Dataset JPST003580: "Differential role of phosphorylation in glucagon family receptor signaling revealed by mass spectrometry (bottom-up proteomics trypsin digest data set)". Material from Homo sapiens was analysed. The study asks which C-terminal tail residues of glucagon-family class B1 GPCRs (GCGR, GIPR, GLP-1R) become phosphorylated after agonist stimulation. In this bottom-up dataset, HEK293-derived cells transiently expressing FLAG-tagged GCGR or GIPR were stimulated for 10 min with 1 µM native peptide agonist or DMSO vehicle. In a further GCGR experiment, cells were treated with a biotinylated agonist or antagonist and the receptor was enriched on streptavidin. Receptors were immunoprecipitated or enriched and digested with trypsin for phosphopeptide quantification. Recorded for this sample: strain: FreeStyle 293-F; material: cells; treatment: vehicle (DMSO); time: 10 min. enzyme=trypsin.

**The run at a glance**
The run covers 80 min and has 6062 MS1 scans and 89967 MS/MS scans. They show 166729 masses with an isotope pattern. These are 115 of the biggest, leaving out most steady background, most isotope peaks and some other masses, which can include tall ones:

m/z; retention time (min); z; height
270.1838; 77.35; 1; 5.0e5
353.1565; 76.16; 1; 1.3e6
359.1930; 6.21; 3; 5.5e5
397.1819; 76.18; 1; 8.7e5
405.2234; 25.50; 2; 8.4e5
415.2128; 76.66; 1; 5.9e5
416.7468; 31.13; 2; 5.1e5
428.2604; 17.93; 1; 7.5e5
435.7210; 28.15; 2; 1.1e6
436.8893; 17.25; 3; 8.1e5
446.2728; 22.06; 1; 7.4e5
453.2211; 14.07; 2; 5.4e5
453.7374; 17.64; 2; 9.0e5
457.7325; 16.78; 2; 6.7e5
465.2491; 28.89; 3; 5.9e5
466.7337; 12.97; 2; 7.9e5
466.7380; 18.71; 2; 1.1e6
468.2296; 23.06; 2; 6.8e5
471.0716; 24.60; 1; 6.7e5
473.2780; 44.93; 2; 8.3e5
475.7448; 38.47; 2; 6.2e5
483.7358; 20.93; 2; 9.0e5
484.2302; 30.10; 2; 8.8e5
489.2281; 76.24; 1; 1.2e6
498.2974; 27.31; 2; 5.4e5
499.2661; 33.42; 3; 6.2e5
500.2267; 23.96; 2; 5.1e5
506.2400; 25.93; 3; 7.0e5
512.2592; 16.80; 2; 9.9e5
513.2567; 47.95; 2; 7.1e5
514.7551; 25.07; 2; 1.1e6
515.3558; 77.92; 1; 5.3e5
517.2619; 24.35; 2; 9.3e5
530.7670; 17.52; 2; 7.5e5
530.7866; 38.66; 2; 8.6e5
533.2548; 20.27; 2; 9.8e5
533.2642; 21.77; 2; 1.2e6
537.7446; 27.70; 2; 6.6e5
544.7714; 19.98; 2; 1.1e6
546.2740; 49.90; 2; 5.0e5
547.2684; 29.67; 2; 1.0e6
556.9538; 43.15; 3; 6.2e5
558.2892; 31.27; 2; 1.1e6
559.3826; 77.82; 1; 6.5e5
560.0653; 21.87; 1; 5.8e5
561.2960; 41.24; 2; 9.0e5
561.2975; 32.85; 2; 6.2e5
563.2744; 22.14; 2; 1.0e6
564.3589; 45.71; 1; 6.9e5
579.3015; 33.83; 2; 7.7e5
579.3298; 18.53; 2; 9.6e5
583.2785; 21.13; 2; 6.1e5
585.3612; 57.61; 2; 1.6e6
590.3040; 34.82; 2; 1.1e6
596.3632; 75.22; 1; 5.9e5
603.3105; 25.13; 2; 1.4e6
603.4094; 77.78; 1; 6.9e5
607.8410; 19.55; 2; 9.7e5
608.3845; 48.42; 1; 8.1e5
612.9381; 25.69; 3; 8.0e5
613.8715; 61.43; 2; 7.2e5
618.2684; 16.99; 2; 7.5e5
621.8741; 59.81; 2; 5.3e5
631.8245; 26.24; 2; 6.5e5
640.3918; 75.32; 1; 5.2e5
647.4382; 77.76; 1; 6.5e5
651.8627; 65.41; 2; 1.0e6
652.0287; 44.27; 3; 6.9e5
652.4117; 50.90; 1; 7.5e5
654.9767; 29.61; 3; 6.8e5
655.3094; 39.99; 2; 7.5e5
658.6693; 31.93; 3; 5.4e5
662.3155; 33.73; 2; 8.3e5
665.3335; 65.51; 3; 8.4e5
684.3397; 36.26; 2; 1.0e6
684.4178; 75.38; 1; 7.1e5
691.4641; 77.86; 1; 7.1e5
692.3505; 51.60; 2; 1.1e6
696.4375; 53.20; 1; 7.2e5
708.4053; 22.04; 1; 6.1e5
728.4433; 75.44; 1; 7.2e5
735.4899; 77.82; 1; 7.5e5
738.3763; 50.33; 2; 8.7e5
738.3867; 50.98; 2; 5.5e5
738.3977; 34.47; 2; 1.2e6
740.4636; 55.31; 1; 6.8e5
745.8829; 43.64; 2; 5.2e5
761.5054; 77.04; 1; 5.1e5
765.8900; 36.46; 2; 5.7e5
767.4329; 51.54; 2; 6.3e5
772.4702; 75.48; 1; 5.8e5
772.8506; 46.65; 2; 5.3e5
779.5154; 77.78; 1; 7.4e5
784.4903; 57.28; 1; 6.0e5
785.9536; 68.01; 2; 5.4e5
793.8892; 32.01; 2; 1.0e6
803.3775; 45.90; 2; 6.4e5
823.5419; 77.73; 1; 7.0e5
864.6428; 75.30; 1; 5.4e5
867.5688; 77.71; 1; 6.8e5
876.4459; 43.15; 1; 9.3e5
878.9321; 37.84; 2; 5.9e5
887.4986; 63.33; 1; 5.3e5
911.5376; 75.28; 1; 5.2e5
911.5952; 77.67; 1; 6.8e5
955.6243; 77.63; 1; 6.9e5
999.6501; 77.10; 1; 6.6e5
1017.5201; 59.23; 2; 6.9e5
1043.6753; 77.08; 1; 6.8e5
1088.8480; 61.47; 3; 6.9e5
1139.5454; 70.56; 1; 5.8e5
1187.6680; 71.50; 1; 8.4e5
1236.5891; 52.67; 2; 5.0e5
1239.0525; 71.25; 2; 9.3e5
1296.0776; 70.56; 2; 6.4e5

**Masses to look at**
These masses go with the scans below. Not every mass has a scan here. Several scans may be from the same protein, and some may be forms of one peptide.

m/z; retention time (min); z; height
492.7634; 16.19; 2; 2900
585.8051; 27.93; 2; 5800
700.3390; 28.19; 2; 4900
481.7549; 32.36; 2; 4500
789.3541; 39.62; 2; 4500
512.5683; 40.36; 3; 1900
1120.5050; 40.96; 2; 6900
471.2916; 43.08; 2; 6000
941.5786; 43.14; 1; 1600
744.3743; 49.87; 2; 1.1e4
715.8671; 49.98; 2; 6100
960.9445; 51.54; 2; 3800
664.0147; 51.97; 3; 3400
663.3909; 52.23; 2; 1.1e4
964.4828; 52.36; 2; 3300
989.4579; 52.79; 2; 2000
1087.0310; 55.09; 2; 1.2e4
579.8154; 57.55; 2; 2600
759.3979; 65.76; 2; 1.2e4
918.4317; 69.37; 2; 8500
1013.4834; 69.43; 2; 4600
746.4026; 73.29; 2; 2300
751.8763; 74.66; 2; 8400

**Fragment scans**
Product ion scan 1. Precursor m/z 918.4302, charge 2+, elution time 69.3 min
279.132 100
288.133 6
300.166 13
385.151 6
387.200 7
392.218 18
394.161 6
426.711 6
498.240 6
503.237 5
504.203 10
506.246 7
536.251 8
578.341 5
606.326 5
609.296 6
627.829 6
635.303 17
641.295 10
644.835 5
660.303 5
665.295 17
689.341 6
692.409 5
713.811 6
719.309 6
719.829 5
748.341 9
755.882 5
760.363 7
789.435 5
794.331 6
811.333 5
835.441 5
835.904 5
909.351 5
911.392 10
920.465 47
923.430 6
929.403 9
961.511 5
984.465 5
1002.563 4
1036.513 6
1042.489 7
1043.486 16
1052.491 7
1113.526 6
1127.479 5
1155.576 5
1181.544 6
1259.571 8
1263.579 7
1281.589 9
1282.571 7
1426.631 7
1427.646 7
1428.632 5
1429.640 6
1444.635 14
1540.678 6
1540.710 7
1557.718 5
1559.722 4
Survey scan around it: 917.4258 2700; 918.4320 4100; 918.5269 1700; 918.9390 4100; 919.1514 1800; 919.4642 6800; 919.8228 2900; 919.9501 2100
Peak labels: 279.132 is y2, 392.218 is y3, 1444.635 is b11, 300.166 is b2, 1281.589 is b10, 536.251 is PFYQ internal, 387.200 is b3, 1427.646 is b11-H2O iso1, 1540.710 is b12-NH3, 1426.631 is b11-H2O, 760.363 is b6, 1263.579 is b10-H2O, 498.240 is b4-H2O, 394.161 is ETY internal, 923.430 is b7, 1557.718 is b12
Ranking:
* IWSEPFYQETYLPY [very high, 99%]
Protein: DNA-dependent protein kinase catalytic subunit (PRKDC, P78527)

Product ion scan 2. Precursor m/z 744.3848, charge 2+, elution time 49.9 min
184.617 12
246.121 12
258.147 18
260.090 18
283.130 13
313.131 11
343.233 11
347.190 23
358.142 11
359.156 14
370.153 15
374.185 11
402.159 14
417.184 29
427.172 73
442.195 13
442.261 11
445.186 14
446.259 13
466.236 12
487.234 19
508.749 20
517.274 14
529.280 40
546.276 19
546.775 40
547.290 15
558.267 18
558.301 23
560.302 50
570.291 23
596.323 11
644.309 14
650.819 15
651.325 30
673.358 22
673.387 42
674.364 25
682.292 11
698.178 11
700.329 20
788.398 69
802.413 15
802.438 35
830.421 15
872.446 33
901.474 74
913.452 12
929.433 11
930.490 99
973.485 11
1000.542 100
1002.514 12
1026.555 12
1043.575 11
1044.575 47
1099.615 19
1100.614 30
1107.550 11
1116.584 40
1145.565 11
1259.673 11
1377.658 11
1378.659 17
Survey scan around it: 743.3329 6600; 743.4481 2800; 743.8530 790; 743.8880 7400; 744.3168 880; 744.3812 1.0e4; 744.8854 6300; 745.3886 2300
Peak labels: 930.490 is y8, 427.172 is b4-H2O, 560.302 is y5, 673.387 is y6, 802.438 is y7, 347.190 is y3, 558.267 is b5, 258.147 is y2-H2O, 445.186 is b4, 446.259 is y4, 913.452 is y8-NH3, 1026.555 is y9-NH3, 1043.575 is y9
Ranking:
* [+57.0215]-GGSWIQEINVAEK [moderate, 65%]
Protein: DNA-dependent protein kinase catalytic subunit (PRKDC, P78527), if the peptide is right

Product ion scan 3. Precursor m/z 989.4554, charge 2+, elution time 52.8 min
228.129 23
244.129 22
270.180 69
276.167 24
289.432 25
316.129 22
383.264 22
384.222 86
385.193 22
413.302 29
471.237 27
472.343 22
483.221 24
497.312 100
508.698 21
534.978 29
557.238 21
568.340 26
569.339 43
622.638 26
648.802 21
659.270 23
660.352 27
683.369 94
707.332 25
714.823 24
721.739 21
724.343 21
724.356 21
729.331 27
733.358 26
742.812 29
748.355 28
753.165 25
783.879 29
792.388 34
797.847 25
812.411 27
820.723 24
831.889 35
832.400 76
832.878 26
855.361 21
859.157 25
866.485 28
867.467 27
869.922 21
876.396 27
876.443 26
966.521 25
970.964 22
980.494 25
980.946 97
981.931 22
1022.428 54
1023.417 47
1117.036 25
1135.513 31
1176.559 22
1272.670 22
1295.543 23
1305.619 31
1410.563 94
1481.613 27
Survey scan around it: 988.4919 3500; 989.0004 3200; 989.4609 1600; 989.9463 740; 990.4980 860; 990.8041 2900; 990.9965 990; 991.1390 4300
Peak labels: 497.312 is b4, 980.946 is precursor-NH3++, 683.369 is b6, 1410.563 is y11, 384.222 is b3, 270.180 is b2, 1022.428 is y8, 1135.513 is y9, 748.355 is y6, 1481.613 is y12, 568.340 is b5, 797.847 is y13++, 1295.543 is y10
Ranking:
* [+57.0215]-LVNLADC[+57.0215]LC[+57.0215]NEDLESR [moderate, 75%]
Protein: E3 ubiquitin-protein ligase listerin (LTN1, O94822), if the peptide is right

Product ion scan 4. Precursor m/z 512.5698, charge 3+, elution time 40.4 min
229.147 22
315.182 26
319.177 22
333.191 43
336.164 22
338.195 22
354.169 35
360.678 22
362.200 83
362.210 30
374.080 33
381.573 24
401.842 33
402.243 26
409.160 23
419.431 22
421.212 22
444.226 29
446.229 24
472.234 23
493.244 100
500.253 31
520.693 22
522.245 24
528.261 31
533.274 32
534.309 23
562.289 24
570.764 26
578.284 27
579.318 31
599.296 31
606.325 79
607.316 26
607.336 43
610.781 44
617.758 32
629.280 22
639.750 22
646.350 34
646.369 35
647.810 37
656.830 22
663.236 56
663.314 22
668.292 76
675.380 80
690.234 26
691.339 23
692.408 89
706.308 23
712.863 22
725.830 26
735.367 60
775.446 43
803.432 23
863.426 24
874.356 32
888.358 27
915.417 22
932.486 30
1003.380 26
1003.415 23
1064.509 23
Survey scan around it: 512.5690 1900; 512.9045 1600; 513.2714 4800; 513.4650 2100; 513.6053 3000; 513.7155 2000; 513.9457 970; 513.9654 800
Peak labels: 668.292 is y10++, 610.781 is y9++, 333.191 is y2, 646.350 is y5, 533.274 is y4, 444.226 is y3-H2O, 315.182 is y2-H2O, 522.245 is y8-NH3++, 1003.415 is b8
Ranking:
* SLDC[+57.0215]YNHLAEWK [moderate, 80%]
Protein: DNA-dependent protein kinase catalytic subunit (PRKDC, P78527), if the peptide is right

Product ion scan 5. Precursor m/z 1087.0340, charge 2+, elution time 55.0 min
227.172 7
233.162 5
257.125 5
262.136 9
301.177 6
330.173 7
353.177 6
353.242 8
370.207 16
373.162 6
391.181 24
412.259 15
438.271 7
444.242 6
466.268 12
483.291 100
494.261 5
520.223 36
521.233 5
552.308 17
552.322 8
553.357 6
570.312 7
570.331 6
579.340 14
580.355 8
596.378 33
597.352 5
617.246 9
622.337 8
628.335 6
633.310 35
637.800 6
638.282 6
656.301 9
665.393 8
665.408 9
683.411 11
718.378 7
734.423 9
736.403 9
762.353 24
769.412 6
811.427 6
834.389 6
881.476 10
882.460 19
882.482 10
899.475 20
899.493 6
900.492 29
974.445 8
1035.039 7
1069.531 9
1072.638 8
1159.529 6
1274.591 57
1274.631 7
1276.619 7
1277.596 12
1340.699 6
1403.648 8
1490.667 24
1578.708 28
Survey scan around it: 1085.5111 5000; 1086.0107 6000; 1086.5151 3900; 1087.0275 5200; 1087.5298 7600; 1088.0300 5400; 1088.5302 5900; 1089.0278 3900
Peak labels: 483.291 is b5, 1274.591 is y11, 520.223 is y4, 633.310 is y5, 596.378 is b6, 762.353 is y6, 1490.667 is y13, 391.181 is y3, 899.475 is b9, 882.460 is b9-NH3, 370.207 is IANA internal, 412.259 is b4, 579.340 is b6-NH3, 466.268 is b5-NH3, 683.411 is b7, 882.482 is b9-H2O iso1, 881.476 is b9-H2O, 262.136 is y2, 665.393 is b7-H2O, 1403.648 is y12, 227.172 is b2, 637.800 is y11++, 1340.699 is b13, 1159.529 is y10-H2O, 257.125 is ANA internal
Ranking:
* IIANALSSEPAC[+57.0215]LAEIEEDK [very high, 99%]
Protein: DNA-dependent protein kinase catalytic subunit (PRKDC, P78527)

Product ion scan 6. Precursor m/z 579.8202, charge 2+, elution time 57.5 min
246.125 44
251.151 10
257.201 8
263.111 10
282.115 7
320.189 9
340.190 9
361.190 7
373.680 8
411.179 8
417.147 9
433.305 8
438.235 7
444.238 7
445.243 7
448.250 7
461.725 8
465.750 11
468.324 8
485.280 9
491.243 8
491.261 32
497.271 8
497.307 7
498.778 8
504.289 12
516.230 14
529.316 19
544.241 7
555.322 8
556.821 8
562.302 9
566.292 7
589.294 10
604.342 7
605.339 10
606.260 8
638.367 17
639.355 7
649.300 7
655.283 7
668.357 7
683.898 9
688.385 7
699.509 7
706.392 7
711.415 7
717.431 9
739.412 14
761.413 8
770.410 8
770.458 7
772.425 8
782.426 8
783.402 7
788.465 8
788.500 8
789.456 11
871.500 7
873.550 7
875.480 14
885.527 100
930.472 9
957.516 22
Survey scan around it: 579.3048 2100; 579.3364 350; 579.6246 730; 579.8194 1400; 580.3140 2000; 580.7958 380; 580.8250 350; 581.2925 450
Peak labels: 885.527 is y8, 246.125 is a2, 491.261 is y4, 638.367 is PALLGW internal, 717.431 is y6, 788.465 is y7, 604.342 is y5, 770.458 is y7-H2O
Ranking:
* C[+57.0215]IPALLGWTK [very high, 99%]
Protein: E3 ubiquitin-protein ligase listerin (LTN1, O94822)

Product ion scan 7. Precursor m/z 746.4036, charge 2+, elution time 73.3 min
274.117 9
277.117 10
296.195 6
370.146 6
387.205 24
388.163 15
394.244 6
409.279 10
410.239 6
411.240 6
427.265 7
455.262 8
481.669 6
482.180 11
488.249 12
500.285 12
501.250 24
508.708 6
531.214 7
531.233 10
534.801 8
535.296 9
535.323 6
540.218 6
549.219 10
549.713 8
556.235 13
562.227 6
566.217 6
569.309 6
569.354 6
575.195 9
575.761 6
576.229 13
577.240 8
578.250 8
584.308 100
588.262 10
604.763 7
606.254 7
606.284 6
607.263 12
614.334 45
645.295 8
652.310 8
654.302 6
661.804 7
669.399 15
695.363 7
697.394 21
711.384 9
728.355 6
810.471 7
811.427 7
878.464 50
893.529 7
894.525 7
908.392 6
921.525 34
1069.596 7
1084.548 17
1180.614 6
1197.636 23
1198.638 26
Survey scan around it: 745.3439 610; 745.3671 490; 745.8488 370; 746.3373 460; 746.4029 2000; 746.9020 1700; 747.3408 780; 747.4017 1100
Peak labels: 584.308 is PPLFE internal, 878.464 is y7, 614.334 is b5, 921.525 is b8, 1198.638 is b10 iso1, 501.250 is LC[+57.0215]IN internal, 387.205 is b3, 1197.636 is b10, 697.394 is PPLFEI internal, 388.163 is C[+57.0215]IN internal, 500.285 is b4, 711.384 is b6, 455.262 is PPLF internal, 894.525 is a8 iso1, 893.529 is a8, 1180.614 is b10-NH3
Ranking:
* LLC[+57.0215]INPPLFEIY [very high, 99%]
Protein: Nuclear pore complex protein Nup88 (NUP88, Q99567)

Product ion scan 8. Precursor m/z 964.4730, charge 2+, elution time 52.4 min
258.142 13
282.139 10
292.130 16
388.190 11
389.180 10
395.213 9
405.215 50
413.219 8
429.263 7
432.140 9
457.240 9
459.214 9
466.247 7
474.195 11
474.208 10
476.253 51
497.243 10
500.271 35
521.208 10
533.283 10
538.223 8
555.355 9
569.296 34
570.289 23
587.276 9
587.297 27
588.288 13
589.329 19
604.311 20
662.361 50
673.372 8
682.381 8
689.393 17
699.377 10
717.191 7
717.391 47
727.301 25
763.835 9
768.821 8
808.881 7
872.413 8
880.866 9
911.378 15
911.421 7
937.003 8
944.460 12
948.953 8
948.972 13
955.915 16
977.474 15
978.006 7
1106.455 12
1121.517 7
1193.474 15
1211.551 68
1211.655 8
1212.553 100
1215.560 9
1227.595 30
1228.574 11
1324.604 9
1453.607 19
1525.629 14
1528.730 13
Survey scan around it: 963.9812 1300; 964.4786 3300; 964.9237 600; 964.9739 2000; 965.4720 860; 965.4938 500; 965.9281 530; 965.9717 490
Peak labels: 1212.553 is y9 iso1, 1211.551 is y9, 405.215 is SGFL internal, 662.361 is y5, 717.391 is b7, 604.311 is b6, 292.130 is SGF internal, 1528.730 is y12, 699.377 is b7-H2O, 587.276 is b6-NH3, 457.240 is b5, 872.413 is y14++, 466.247 is y3
Ranking:
* ALQSGFLPYC[+57.0215]EPVYQR [high, 85%]
Protein: Transportin-1 (TNPO1, Q92973) (or a close relative)

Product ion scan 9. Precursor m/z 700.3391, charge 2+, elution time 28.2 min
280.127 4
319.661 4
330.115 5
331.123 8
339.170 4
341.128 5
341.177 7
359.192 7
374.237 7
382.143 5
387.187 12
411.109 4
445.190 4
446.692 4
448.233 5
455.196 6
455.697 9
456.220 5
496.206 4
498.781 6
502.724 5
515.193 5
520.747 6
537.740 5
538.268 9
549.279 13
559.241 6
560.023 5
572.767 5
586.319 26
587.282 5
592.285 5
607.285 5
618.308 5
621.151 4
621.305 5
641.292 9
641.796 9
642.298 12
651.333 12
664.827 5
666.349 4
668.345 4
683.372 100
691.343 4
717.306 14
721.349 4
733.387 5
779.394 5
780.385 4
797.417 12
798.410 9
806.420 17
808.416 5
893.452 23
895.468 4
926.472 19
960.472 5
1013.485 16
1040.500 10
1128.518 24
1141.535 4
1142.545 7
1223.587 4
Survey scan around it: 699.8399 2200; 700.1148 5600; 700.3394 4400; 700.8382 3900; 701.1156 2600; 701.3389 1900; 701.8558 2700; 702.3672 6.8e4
Peak labels: 683.372 is y6, 586.319 is y5, 1128.518 is y10, 1013.485 is y9, 717.306 is b7, 387.187 is b4, 797.417 is y7, 331.123 is SEN internal, 359.192 is a4, 374.237 is y3, 664.827 is y12++, 621.305 is y11++, 691.343 is precursor-H2O++, 780.385 is y7-NH3, 666.349 is y6-NH3, 1223.587 is y11-H2O, 445.190 is IDSE internal
Ranking:
* ASIDSENPPDLNK [very high, 99%]
Protein: DNA-dependent protein kinase catalytic subunit (PRKDC, P78527)

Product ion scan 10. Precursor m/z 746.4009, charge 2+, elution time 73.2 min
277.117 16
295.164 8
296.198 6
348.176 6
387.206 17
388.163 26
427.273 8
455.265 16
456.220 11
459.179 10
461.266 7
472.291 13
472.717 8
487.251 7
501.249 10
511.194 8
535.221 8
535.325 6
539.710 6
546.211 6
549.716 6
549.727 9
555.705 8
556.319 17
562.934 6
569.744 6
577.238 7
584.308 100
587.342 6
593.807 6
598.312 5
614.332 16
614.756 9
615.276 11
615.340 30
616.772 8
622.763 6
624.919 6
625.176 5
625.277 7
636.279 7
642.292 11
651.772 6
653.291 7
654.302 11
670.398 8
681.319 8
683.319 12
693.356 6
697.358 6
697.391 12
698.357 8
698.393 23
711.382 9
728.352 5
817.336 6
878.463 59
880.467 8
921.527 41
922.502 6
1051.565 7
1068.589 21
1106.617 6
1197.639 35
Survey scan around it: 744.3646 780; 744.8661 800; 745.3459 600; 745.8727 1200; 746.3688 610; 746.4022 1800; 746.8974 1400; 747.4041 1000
The same precursor as scan 7 and at about the same time. The peaks in common include that scan's b3, b5, b6, b8, b10 and y7.
Peak labels: 584.308 is PPLFE internal, 878.463 is y7, 921.527 is b8, 1197.639 is b10, 388.163 is C[+57.0215]IN internal, 1068.589 is b9, 387.206 is b3, 614.332 is b5, 455.265 is PPLF internal, 697.391 is PPLFEI internal, 501.249 is LC[+57.0215]IN internal, 711.382 is b6, 295.164 is y2, 1051.565 is b9-NH3, 487.251 is PLFE internal
Ranking:
* LLC[+57.0215]INPPLFEIY [very high, 99%]
Protein: Nuclear pore complex protein Nup88 (NUP88, Q99567)

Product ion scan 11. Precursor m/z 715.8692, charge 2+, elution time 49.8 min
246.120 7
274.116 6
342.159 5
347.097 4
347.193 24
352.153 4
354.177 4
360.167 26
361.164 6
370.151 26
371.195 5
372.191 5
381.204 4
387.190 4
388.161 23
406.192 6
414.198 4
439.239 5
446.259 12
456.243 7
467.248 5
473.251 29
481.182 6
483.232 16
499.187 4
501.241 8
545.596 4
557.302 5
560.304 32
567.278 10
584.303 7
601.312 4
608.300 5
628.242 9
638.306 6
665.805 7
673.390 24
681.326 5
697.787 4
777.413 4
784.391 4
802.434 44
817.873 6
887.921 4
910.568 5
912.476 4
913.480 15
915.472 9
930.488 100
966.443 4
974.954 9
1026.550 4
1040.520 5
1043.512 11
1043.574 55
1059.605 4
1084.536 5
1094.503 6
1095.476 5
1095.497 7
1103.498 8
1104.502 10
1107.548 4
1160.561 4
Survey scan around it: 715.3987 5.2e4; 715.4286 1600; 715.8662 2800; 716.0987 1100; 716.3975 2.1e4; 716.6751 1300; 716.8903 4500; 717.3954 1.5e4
Peak labels: 930.488 is y8, 1043.574 is y9, 802.434 is y7, 560.304 is y5, 473.251 is a5, 370.151 is b4-H2O, 360.167 is a4, 347.193 is y3, 673.390 is y6, 388.161 is b4, 483.232 is b5-H2O, 446.259 is y4, 501.241 is b5, 456.243 is EINV internal, 274.116 is SW internal, 371.195 is IQE internal, 1084.536 is b10, 414.198 is NVAE internal, 912.476 is y8-H2O, 1026.550 is y9-NH3
Ranking:
* GGSWIQEINVAEK [very high, 99%]
Protein: DNA-dependent protein kinase catalytic subunit (PRKDC, P78527)

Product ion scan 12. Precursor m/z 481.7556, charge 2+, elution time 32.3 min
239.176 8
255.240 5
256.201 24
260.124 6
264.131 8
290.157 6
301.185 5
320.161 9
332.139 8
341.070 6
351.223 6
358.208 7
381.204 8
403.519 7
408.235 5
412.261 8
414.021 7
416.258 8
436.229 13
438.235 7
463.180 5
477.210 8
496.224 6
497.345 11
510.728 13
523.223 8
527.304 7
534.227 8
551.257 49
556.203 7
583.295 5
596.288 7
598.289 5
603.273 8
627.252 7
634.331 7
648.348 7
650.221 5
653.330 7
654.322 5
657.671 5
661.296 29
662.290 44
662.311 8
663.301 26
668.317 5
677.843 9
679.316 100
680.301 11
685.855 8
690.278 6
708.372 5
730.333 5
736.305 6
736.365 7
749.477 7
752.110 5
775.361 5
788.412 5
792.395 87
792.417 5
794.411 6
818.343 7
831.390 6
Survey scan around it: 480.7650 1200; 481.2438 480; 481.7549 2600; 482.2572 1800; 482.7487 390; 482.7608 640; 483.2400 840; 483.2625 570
Peak labels: 679.316 is y5, 792.395 is y6, 551.257 is y4, 662.290 is y5-NH3, 661.296 is y5-H2O, 256.201 is a2, 436.229 is y3, 412.261 is b3, 534.227 is y4-NH3
Ranking:
* [+57.0215]-LLQDFNR [high, 85%]
Protein: DNA-dependent protein kinase catalytic subunit (PRKDC, P78527)

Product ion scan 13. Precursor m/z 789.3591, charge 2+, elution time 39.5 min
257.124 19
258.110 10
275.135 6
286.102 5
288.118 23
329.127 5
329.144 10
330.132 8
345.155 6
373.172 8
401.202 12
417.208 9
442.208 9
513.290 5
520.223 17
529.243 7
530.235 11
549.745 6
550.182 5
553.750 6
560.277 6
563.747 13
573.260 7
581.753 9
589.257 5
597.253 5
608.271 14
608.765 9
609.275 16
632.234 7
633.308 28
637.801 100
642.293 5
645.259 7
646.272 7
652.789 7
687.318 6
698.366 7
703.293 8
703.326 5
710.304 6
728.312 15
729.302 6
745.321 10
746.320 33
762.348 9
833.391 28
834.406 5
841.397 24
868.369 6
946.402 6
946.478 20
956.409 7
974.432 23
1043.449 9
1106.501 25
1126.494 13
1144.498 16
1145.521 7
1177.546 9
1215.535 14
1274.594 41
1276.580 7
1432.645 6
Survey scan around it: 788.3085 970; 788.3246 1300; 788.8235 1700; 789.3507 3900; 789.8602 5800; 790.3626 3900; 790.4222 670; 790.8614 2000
Compared with scan 5, this peptide measures about 595.35 Da lighter. Recurring here: that scan's y4, y5, y6, y11 and y11++.
Peak labels: 637.801 is y11++, 1274.594 is y11, 633.308 is y5, 833.391 is y7, 1106.501 is y9, 946.478 is y8, 520.223 is y4, 745.321 is b7, 762.348 is y6, 1177.546 is y10, 373.172 is y3-H2O, 632.234 is b6, 553.750 is y9++, 329.127 is PAC[+57.0215] internal, 286.102 is b3-H2O, 642.293 is PAC[+57.0215]LAE internal
Ranking:
* SSEPAC[+57.0215]LAEIEEDK [very high, 99%]
Protein: DNA-dependent protein kinase catalytic subunit (PRKDC, P78527)

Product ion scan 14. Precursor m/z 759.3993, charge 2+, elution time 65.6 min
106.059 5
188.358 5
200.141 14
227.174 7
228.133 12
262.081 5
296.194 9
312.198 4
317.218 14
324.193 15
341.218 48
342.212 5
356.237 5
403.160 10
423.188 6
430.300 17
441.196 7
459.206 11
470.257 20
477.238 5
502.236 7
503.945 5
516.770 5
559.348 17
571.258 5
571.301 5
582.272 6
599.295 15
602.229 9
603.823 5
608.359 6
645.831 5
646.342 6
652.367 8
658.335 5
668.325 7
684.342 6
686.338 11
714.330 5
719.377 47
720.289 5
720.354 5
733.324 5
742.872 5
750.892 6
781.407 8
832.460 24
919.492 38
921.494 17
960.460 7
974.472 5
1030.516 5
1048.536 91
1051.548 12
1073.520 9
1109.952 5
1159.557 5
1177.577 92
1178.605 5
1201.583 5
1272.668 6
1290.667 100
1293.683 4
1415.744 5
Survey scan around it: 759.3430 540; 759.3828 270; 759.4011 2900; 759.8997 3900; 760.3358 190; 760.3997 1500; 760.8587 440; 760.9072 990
Peak labels: 1290.667 is y11, 1177.577 is y10, 1048.536 is y9, 341.218 is b3, 719.377 is y6, 919.492 is y8, 832.460 is y7, 470.257 is b4, 430.300 is y4, 559.348 is y5, 599.295 is b5, 324.193 is b3-NH3, 317.218 is y3, 200.141 is a2, 228.133 is b2, 459.206 is LEES internal, 686.338 is b6, 781.407 is b7-H2O, 668.325 is b6-H2O, 502.236 is C[+57.0215]ELV internal, 227.174 is IL internal, 750.892 is precursor-NH3++, 582.272 is b5-NH3, 1272.668 is y11-H2O, 1159.557 is y10-H2O, 1030.516 is y9-H2O, 645.831 is y11++, 1201.583 is b10
Ranking:
* NILEESLC[+57.0215]ELVAK [very high, 99%]
Protein: DNA-dependent protein kinase catalytic subunit (PRKDC, P78527)

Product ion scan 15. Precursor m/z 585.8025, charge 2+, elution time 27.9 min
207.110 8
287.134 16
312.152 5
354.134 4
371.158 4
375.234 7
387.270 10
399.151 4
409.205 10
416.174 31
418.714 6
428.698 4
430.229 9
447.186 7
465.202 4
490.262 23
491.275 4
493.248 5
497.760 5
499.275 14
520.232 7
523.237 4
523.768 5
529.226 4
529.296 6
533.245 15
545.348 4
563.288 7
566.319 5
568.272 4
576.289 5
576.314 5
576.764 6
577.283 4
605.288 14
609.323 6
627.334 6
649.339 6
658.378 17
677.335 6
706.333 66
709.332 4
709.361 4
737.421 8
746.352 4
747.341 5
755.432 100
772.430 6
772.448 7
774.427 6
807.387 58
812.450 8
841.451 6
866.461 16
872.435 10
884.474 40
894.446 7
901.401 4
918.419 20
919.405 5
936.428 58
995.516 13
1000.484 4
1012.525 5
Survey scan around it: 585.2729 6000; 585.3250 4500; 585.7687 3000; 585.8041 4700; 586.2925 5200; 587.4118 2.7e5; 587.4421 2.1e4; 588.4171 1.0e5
Peak labels: 755.432 is y7, 884.474 is y8, 416.174 is b3, 658.378 is y6, 866.461 is y8-H2O, 287.134 is b2, 995.516 is y9-NH3, 737.421 is y7-H2O, 609.323 is PPVDLS internal, 1012.525 is y9, 497.760 is y9-H2O++, 709.361 is b6, 399.151 is b3-NH3, 577.283 is precursor-NH3++
Ranking:
* [+57.0215]-TQEPPVDLSK [moderate, 80%]
Protein: Myosin light chain 6B (MYL6B, P14649), if the peptide is right

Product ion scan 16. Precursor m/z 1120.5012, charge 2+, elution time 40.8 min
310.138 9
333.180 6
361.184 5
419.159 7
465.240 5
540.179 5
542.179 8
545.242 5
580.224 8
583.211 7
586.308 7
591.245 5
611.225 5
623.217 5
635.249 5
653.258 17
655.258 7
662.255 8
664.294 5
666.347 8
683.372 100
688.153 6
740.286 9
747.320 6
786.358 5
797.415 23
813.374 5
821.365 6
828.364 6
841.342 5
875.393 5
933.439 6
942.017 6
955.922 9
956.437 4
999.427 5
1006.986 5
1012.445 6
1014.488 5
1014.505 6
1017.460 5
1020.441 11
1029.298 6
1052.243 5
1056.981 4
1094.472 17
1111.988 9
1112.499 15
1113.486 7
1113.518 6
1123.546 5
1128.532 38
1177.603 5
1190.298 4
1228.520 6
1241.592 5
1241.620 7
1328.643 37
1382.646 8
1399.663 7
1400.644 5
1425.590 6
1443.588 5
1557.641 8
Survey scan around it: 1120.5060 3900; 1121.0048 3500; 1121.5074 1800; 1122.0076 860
Relative to scan 9, this peptide measures about 840.32 Da heavier. Shared peaks include scan 9's y5, y6, y7 and y10. Moved by the same mass: that scan's b7 to 1557.641 (b14 here).
Peak labels: 683.372 is y6, 1128.532 is y10, 1328.643 is y12, 797.415 is y7, 1094.472 is b10-H2O, 653.258 is b5, 1112.499 is b10, 1020.441 is y18++, 955.922 is y17++, 740.286 is b6, 310.138 is PPD internal, 1111.988 is precursor-NH3++, 666.347 is y6-NH3, 1557.641 is b14, 1382.646 is y13-NH3, 1399.663 is y13, 586.308 is y5, 1425.590 is b13-H2O, 635.249 is b5-H2O, 999.427 is b9, 540.179 is EYC[+57.0215]S internal, 841.342 is b7, 1443.588 is b13, 1241.592 is y11
Ranking:
* SLEYC[+57.0215]STASIDSENPPDLNK [very high, 99%]
Protein: DNA-dependent protein kinase catalytic subunit (PRKDC, P78527)

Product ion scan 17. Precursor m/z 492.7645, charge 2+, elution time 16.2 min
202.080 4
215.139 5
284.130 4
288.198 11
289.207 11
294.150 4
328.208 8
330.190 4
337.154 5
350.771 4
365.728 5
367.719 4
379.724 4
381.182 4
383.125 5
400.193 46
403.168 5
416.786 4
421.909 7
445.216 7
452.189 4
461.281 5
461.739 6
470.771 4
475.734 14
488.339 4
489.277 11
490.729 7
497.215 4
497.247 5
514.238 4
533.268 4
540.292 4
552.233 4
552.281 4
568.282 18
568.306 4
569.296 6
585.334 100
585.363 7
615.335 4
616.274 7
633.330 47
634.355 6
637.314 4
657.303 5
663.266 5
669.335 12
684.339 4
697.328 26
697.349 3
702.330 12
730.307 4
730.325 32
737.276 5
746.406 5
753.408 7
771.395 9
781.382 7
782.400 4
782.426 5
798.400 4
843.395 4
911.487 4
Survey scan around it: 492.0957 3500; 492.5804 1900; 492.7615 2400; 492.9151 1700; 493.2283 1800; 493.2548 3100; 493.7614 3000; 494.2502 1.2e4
Peak labels: 585.334 is y5, 400.193 is b3, 697.328 is b6, 568.282 is b5, 288.198 is y2, 771.395 is y7, 497.247 is b4, 568.306 is y5-NH3
Ranking:
* [+57.0215]-RADPAELR [moderate, 70%]
Protein: Electrogenic aspartate/glutamate antiporter SLC25A13, mitochondrial (SLC25A13, Q9UJS0), if the peptide is right

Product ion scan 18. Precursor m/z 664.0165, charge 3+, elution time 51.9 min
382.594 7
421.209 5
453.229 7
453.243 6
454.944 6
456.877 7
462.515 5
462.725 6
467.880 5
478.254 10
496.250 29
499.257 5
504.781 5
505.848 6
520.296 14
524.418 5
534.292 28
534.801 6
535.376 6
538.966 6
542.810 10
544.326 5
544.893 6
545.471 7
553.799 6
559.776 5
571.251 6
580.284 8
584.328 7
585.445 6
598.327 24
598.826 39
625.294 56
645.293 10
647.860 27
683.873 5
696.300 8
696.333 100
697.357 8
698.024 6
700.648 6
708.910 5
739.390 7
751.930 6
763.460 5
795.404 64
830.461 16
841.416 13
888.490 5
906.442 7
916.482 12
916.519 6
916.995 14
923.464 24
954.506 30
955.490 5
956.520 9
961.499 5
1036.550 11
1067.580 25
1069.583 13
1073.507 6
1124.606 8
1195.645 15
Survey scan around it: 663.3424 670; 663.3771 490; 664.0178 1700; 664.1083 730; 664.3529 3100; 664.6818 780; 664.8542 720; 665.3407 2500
Peak labels: 696.333 is y6, 795.404 is y7, 625.294 is y5, 954.506 is b10, 496.250 is y4, 534.292 is b11++, 647.860 is b13++, 1067.580 is b11, 598.327 is b12++, 923.464 is y8, 830.461 is y15++, 1195.645 is b12, 841.416 is b9, 916.482 is y17++, 1036.550 is y9, 645.293 is b7, 739.390 is b15-NH3++, 906.442 is y8-NH3, 453.229 is y8-H2O++, 421.209 is b9++
Ranking:
* ASGDSARPVLLQVAESAYR [very high, 99%]
Protein: Electrogenic aspartate/glutamate antiporter SLC25A13, mitochondrial (SLC25A13, Q9UJS0)

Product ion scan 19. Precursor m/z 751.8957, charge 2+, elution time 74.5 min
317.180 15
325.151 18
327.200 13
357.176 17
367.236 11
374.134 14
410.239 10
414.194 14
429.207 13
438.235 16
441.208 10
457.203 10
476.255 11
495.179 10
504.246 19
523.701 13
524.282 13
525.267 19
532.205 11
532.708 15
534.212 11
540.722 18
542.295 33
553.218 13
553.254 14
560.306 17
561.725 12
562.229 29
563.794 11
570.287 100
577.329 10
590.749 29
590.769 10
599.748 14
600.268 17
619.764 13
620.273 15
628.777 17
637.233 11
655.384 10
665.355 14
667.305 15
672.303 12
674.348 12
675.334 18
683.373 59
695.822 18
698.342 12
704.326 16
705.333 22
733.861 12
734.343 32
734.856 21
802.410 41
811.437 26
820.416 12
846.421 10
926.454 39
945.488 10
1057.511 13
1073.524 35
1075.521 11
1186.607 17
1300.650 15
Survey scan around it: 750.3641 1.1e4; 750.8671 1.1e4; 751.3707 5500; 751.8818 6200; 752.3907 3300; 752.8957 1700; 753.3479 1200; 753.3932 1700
Peak labels: 570.287 is b6, 683.373 is b7, 802.410 is y7-H2O, 926.454 is b9, 1073.524 is b10, 542.295 is a6, 811.437 is b8, 504.246 is IQDF internal, 675.334 is y6-NH3, 1186.607 is b11, 560.306 is y5-NH3, 357.176 is b3, 317.180 is y3, 1300.650 is b12, 553.254 is b6-NH3, 414.194 is b4, 665.355 is b7-H2O, 327.200 is GGVI internal, 674.348 is y6-H2O, 820.416 is y7, 577.329 is y5
Ranking:
* LDQGGVIQDFINAL [very high, 99%]
Protein: DNA-dependent protein kinase catalytic subunit (PRKDC, P78527)

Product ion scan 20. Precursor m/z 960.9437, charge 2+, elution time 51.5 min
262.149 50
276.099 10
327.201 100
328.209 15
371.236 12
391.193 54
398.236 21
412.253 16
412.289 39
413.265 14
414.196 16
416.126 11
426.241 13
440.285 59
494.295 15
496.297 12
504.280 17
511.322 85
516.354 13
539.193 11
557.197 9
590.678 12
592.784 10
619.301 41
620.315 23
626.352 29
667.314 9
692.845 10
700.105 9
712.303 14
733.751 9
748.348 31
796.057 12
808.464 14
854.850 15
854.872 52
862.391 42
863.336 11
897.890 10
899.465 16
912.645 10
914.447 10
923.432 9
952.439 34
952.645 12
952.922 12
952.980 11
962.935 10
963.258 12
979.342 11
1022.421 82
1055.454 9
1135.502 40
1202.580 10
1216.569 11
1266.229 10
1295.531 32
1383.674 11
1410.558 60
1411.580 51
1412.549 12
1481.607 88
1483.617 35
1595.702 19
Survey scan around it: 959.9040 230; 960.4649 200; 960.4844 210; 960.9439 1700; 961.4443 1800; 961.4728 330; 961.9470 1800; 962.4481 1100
Peak labels: 327.201 is b3, 1481.607 is y12, 511.322 is b5, 1022.421 is y8, 1410.558 is y11, 440.285 is b4, 391.193 is y3, 854.872 is y14++, 262.149 is y2, 862.391 is y7, 619.301 is y5, 1135.502 is y9, 412.289 is a4, 952.439 is precursor-NH3++, 1295.531 is y10, 748.348 is y6, 626.352 is b6, 398.236 is VNLA internal, 504.280 is y4, 899.465 is b8, 414.196 is NLAD internal, 494.295 is b5-NH3
Ranking:
* LVNLADC[+57.0215]LC[+57.0215]NEDLESR [very high, 99%]
Protein: E3 ubiquitin-protein ligase listerin (LTN1, O94822)

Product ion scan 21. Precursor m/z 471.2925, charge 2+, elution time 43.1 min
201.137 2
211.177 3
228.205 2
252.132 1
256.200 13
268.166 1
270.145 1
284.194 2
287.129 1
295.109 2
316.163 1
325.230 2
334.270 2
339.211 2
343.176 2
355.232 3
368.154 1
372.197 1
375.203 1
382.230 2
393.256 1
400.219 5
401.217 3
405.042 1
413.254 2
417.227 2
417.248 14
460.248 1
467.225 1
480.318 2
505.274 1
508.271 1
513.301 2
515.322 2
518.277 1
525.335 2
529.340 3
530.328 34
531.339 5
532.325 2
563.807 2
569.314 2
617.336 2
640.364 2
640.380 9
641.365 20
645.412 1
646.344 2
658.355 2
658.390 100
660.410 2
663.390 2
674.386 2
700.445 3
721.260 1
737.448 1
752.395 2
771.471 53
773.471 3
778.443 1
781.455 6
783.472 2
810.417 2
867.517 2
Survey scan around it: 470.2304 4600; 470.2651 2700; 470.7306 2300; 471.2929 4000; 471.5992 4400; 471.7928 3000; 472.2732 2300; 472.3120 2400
Peak labels: 658.390 is y5, 771.471 is y6, 530.328 is y4, 641.365 is y5-NH3, 417.248 is y3, 256.200 is a2, 640.380 is y5-H2O, 400.219 is y3-NH3, 355.232 is LQI internal, 284.194 is b2, 525.335 is b4, 513.301 is y4-NH3
Ranking:
* [+57.0215]-LLQIIER [high, 85%]
Protein: DNA-dependent protein kinase catalytic subunit (PRKDC, P78527)

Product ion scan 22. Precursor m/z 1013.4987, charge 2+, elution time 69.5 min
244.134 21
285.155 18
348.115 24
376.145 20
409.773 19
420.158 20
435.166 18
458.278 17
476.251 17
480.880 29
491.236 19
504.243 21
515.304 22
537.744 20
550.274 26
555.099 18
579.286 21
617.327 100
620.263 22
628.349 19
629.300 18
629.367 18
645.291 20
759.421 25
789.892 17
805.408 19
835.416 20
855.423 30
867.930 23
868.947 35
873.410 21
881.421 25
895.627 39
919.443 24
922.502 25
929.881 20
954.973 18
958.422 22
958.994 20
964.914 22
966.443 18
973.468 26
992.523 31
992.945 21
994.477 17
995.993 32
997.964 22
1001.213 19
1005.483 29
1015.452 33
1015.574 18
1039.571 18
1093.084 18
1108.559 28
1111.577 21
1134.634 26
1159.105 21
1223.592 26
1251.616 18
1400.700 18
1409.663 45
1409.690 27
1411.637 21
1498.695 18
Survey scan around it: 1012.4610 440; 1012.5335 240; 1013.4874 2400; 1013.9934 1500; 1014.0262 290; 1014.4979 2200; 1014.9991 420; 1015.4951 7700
Peak labels: 617.327 is b6, 1409.663 is y12, 1108.559 is y10, 1223.592 is y11, 922.502 is y8, 504.243 is b5, 835.416 is y14++, 476.251 is a5
Ranking:
* GGELFLWDGEDSSFLVVR [moderate, 80%]
Protein: Nuclear pore complex protein Nup88 (NUP88, Q99567), if the peptide is right

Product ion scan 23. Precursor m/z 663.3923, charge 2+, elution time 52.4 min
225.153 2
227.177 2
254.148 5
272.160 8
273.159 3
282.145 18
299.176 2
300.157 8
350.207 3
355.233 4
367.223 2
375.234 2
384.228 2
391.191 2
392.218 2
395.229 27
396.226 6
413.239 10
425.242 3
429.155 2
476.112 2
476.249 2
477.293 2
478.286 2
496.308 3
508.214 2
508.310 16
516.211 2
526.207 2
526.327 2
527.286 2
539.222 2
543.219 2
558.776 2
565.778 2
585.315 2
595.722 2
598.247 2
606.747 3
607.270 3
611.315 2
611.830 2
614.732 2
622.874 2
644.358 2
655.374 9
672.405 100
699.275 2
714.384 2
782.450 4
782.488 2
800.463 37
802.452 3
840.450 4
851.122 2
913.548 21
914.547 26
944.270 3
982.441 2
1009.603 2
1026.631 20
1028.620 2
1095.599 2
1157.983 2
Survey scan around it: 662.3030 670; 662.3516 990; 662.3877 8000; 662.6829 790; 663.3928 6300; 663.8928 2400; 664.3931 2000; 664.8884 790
Peak labels: 672.405 is y6, 800.463 is y7, 395.229 is b3-H2O, 913.548 is y8, 1026.631 is y9, 282.145 is b2-H2O, 508.310 is b4-H2O, 413.239 is b3, 655.374 is y6-NH3, 272.160 is a2, 300.157 is b2, 782.450 is y7-H2O, 355.233 is LLQ internal, 526.327 is b4, 392.218 is y7-NH3++, 375.234 is y3, 227.177 is LL internal, 1009.603 is y9-NH3
Ranking:
* E[+57.0215]LLLQPVTISR [low, 40%]
* [+57.0215]-ELLLQPVTISR [very low, 20%]
Protein: Actin-related protein 2/3 complex subunit 4 (ARPC4, P59998), if the peptide is right

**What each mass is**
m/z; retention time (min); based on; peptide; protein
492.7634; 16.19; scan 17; [+57.0215]-RADPAELR (uncertain); SLC25A13, if the peptide is right
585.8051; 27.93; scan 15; [+57.0215]-TQEPPVDLSK (uncertain); MYL6B, if the peptide is right
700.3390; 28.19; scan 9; ASIDSENPPDLNK; PRKDC
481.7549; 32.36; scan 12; [+57.0215]-LLQDFNR; PRKDC
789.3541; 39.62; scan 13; SSEPAC[+57.0215]LAEIEEDK; PRKDC
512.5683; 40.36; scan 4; SLDC[+57.0215]YNHLAEWK (uncertain); PRKDC, if the peptide is right
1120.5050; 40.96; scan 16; SLEYC[+57.0215]STASIDSENPPDLNK; PRKDC
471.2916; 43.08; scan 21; [+57.0215]-LLQIIER; PRKDC
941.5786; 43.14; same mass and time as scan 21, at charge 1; [+57.0215]-LLQIIER; PRKDC
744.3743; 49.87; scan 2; [+57.0215]-GGSWIQEINVAEK (uncertain); PRKDC, if the peptide is right
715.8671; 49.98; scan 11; GGSWIQEINVAEK; PRKDC
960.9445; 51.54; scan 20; LVNLADC[+57.0215]LC[+57.0215]NEDLESR; LTN1
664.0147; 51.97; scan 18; ASGDSARPVLLQVAESAYR; SLC25A13
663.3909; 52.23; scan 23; E[+57.0215]LLLQPVTISR (only a guess); ARPC4, if the peptide is right
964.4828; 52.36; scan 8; ALQSGFLPYC[+57.0215]EPVYQR; TNPO1 (or a close relative)
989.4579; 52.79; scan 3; [+57.0215]-LVNLADC[+57.0215]LC[+57.0215]NEDLESR (uncertain); LTN1, if the peptide is right
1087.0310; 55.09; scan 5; IIANALSSEPAC[+57.0215]LAEIEEDK; PRKDC
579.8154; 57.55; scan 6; C[+57.0215]IPALLGWTK; LTN1
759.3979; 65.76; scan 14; NILEESLC[+57.0215]ELVAK; PRKDC
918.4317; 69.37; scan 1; IWSEPFYQETYLPY; PRKDC
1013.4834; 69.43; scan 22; GGELFLWDGEDSSFLVVR (uncertain); NUP88, if the peptide is right
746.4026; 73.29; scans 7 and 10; LLC[+57.0215]INPPLFEIY; NUP88
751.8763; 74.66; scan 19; LDQGGVIQDFINAL; PRKDC

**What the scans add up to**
- Scans 1, 5, 9, 11, 12, 13, 14, 16, 19 and 21: 10 peptides of DNA-dependent protein kinase catalytic subunit (PRKDC, P78527). These scans cover residues 2335-2347, 2836-2842, 3010-3043, 3336-3355, 3468-3474, 3562-3575 and 4024-4036 of its 4128 residues. Scans 2 and 4 may belong here too.
- Scans 6 and 20: 2 peptides of E3 ubiquitin-protein ligase listerin (LTN1, O94822). These scans cover residues 745-760 and 1146-1155 of its 1766 residues. Scan 3 may belong here too.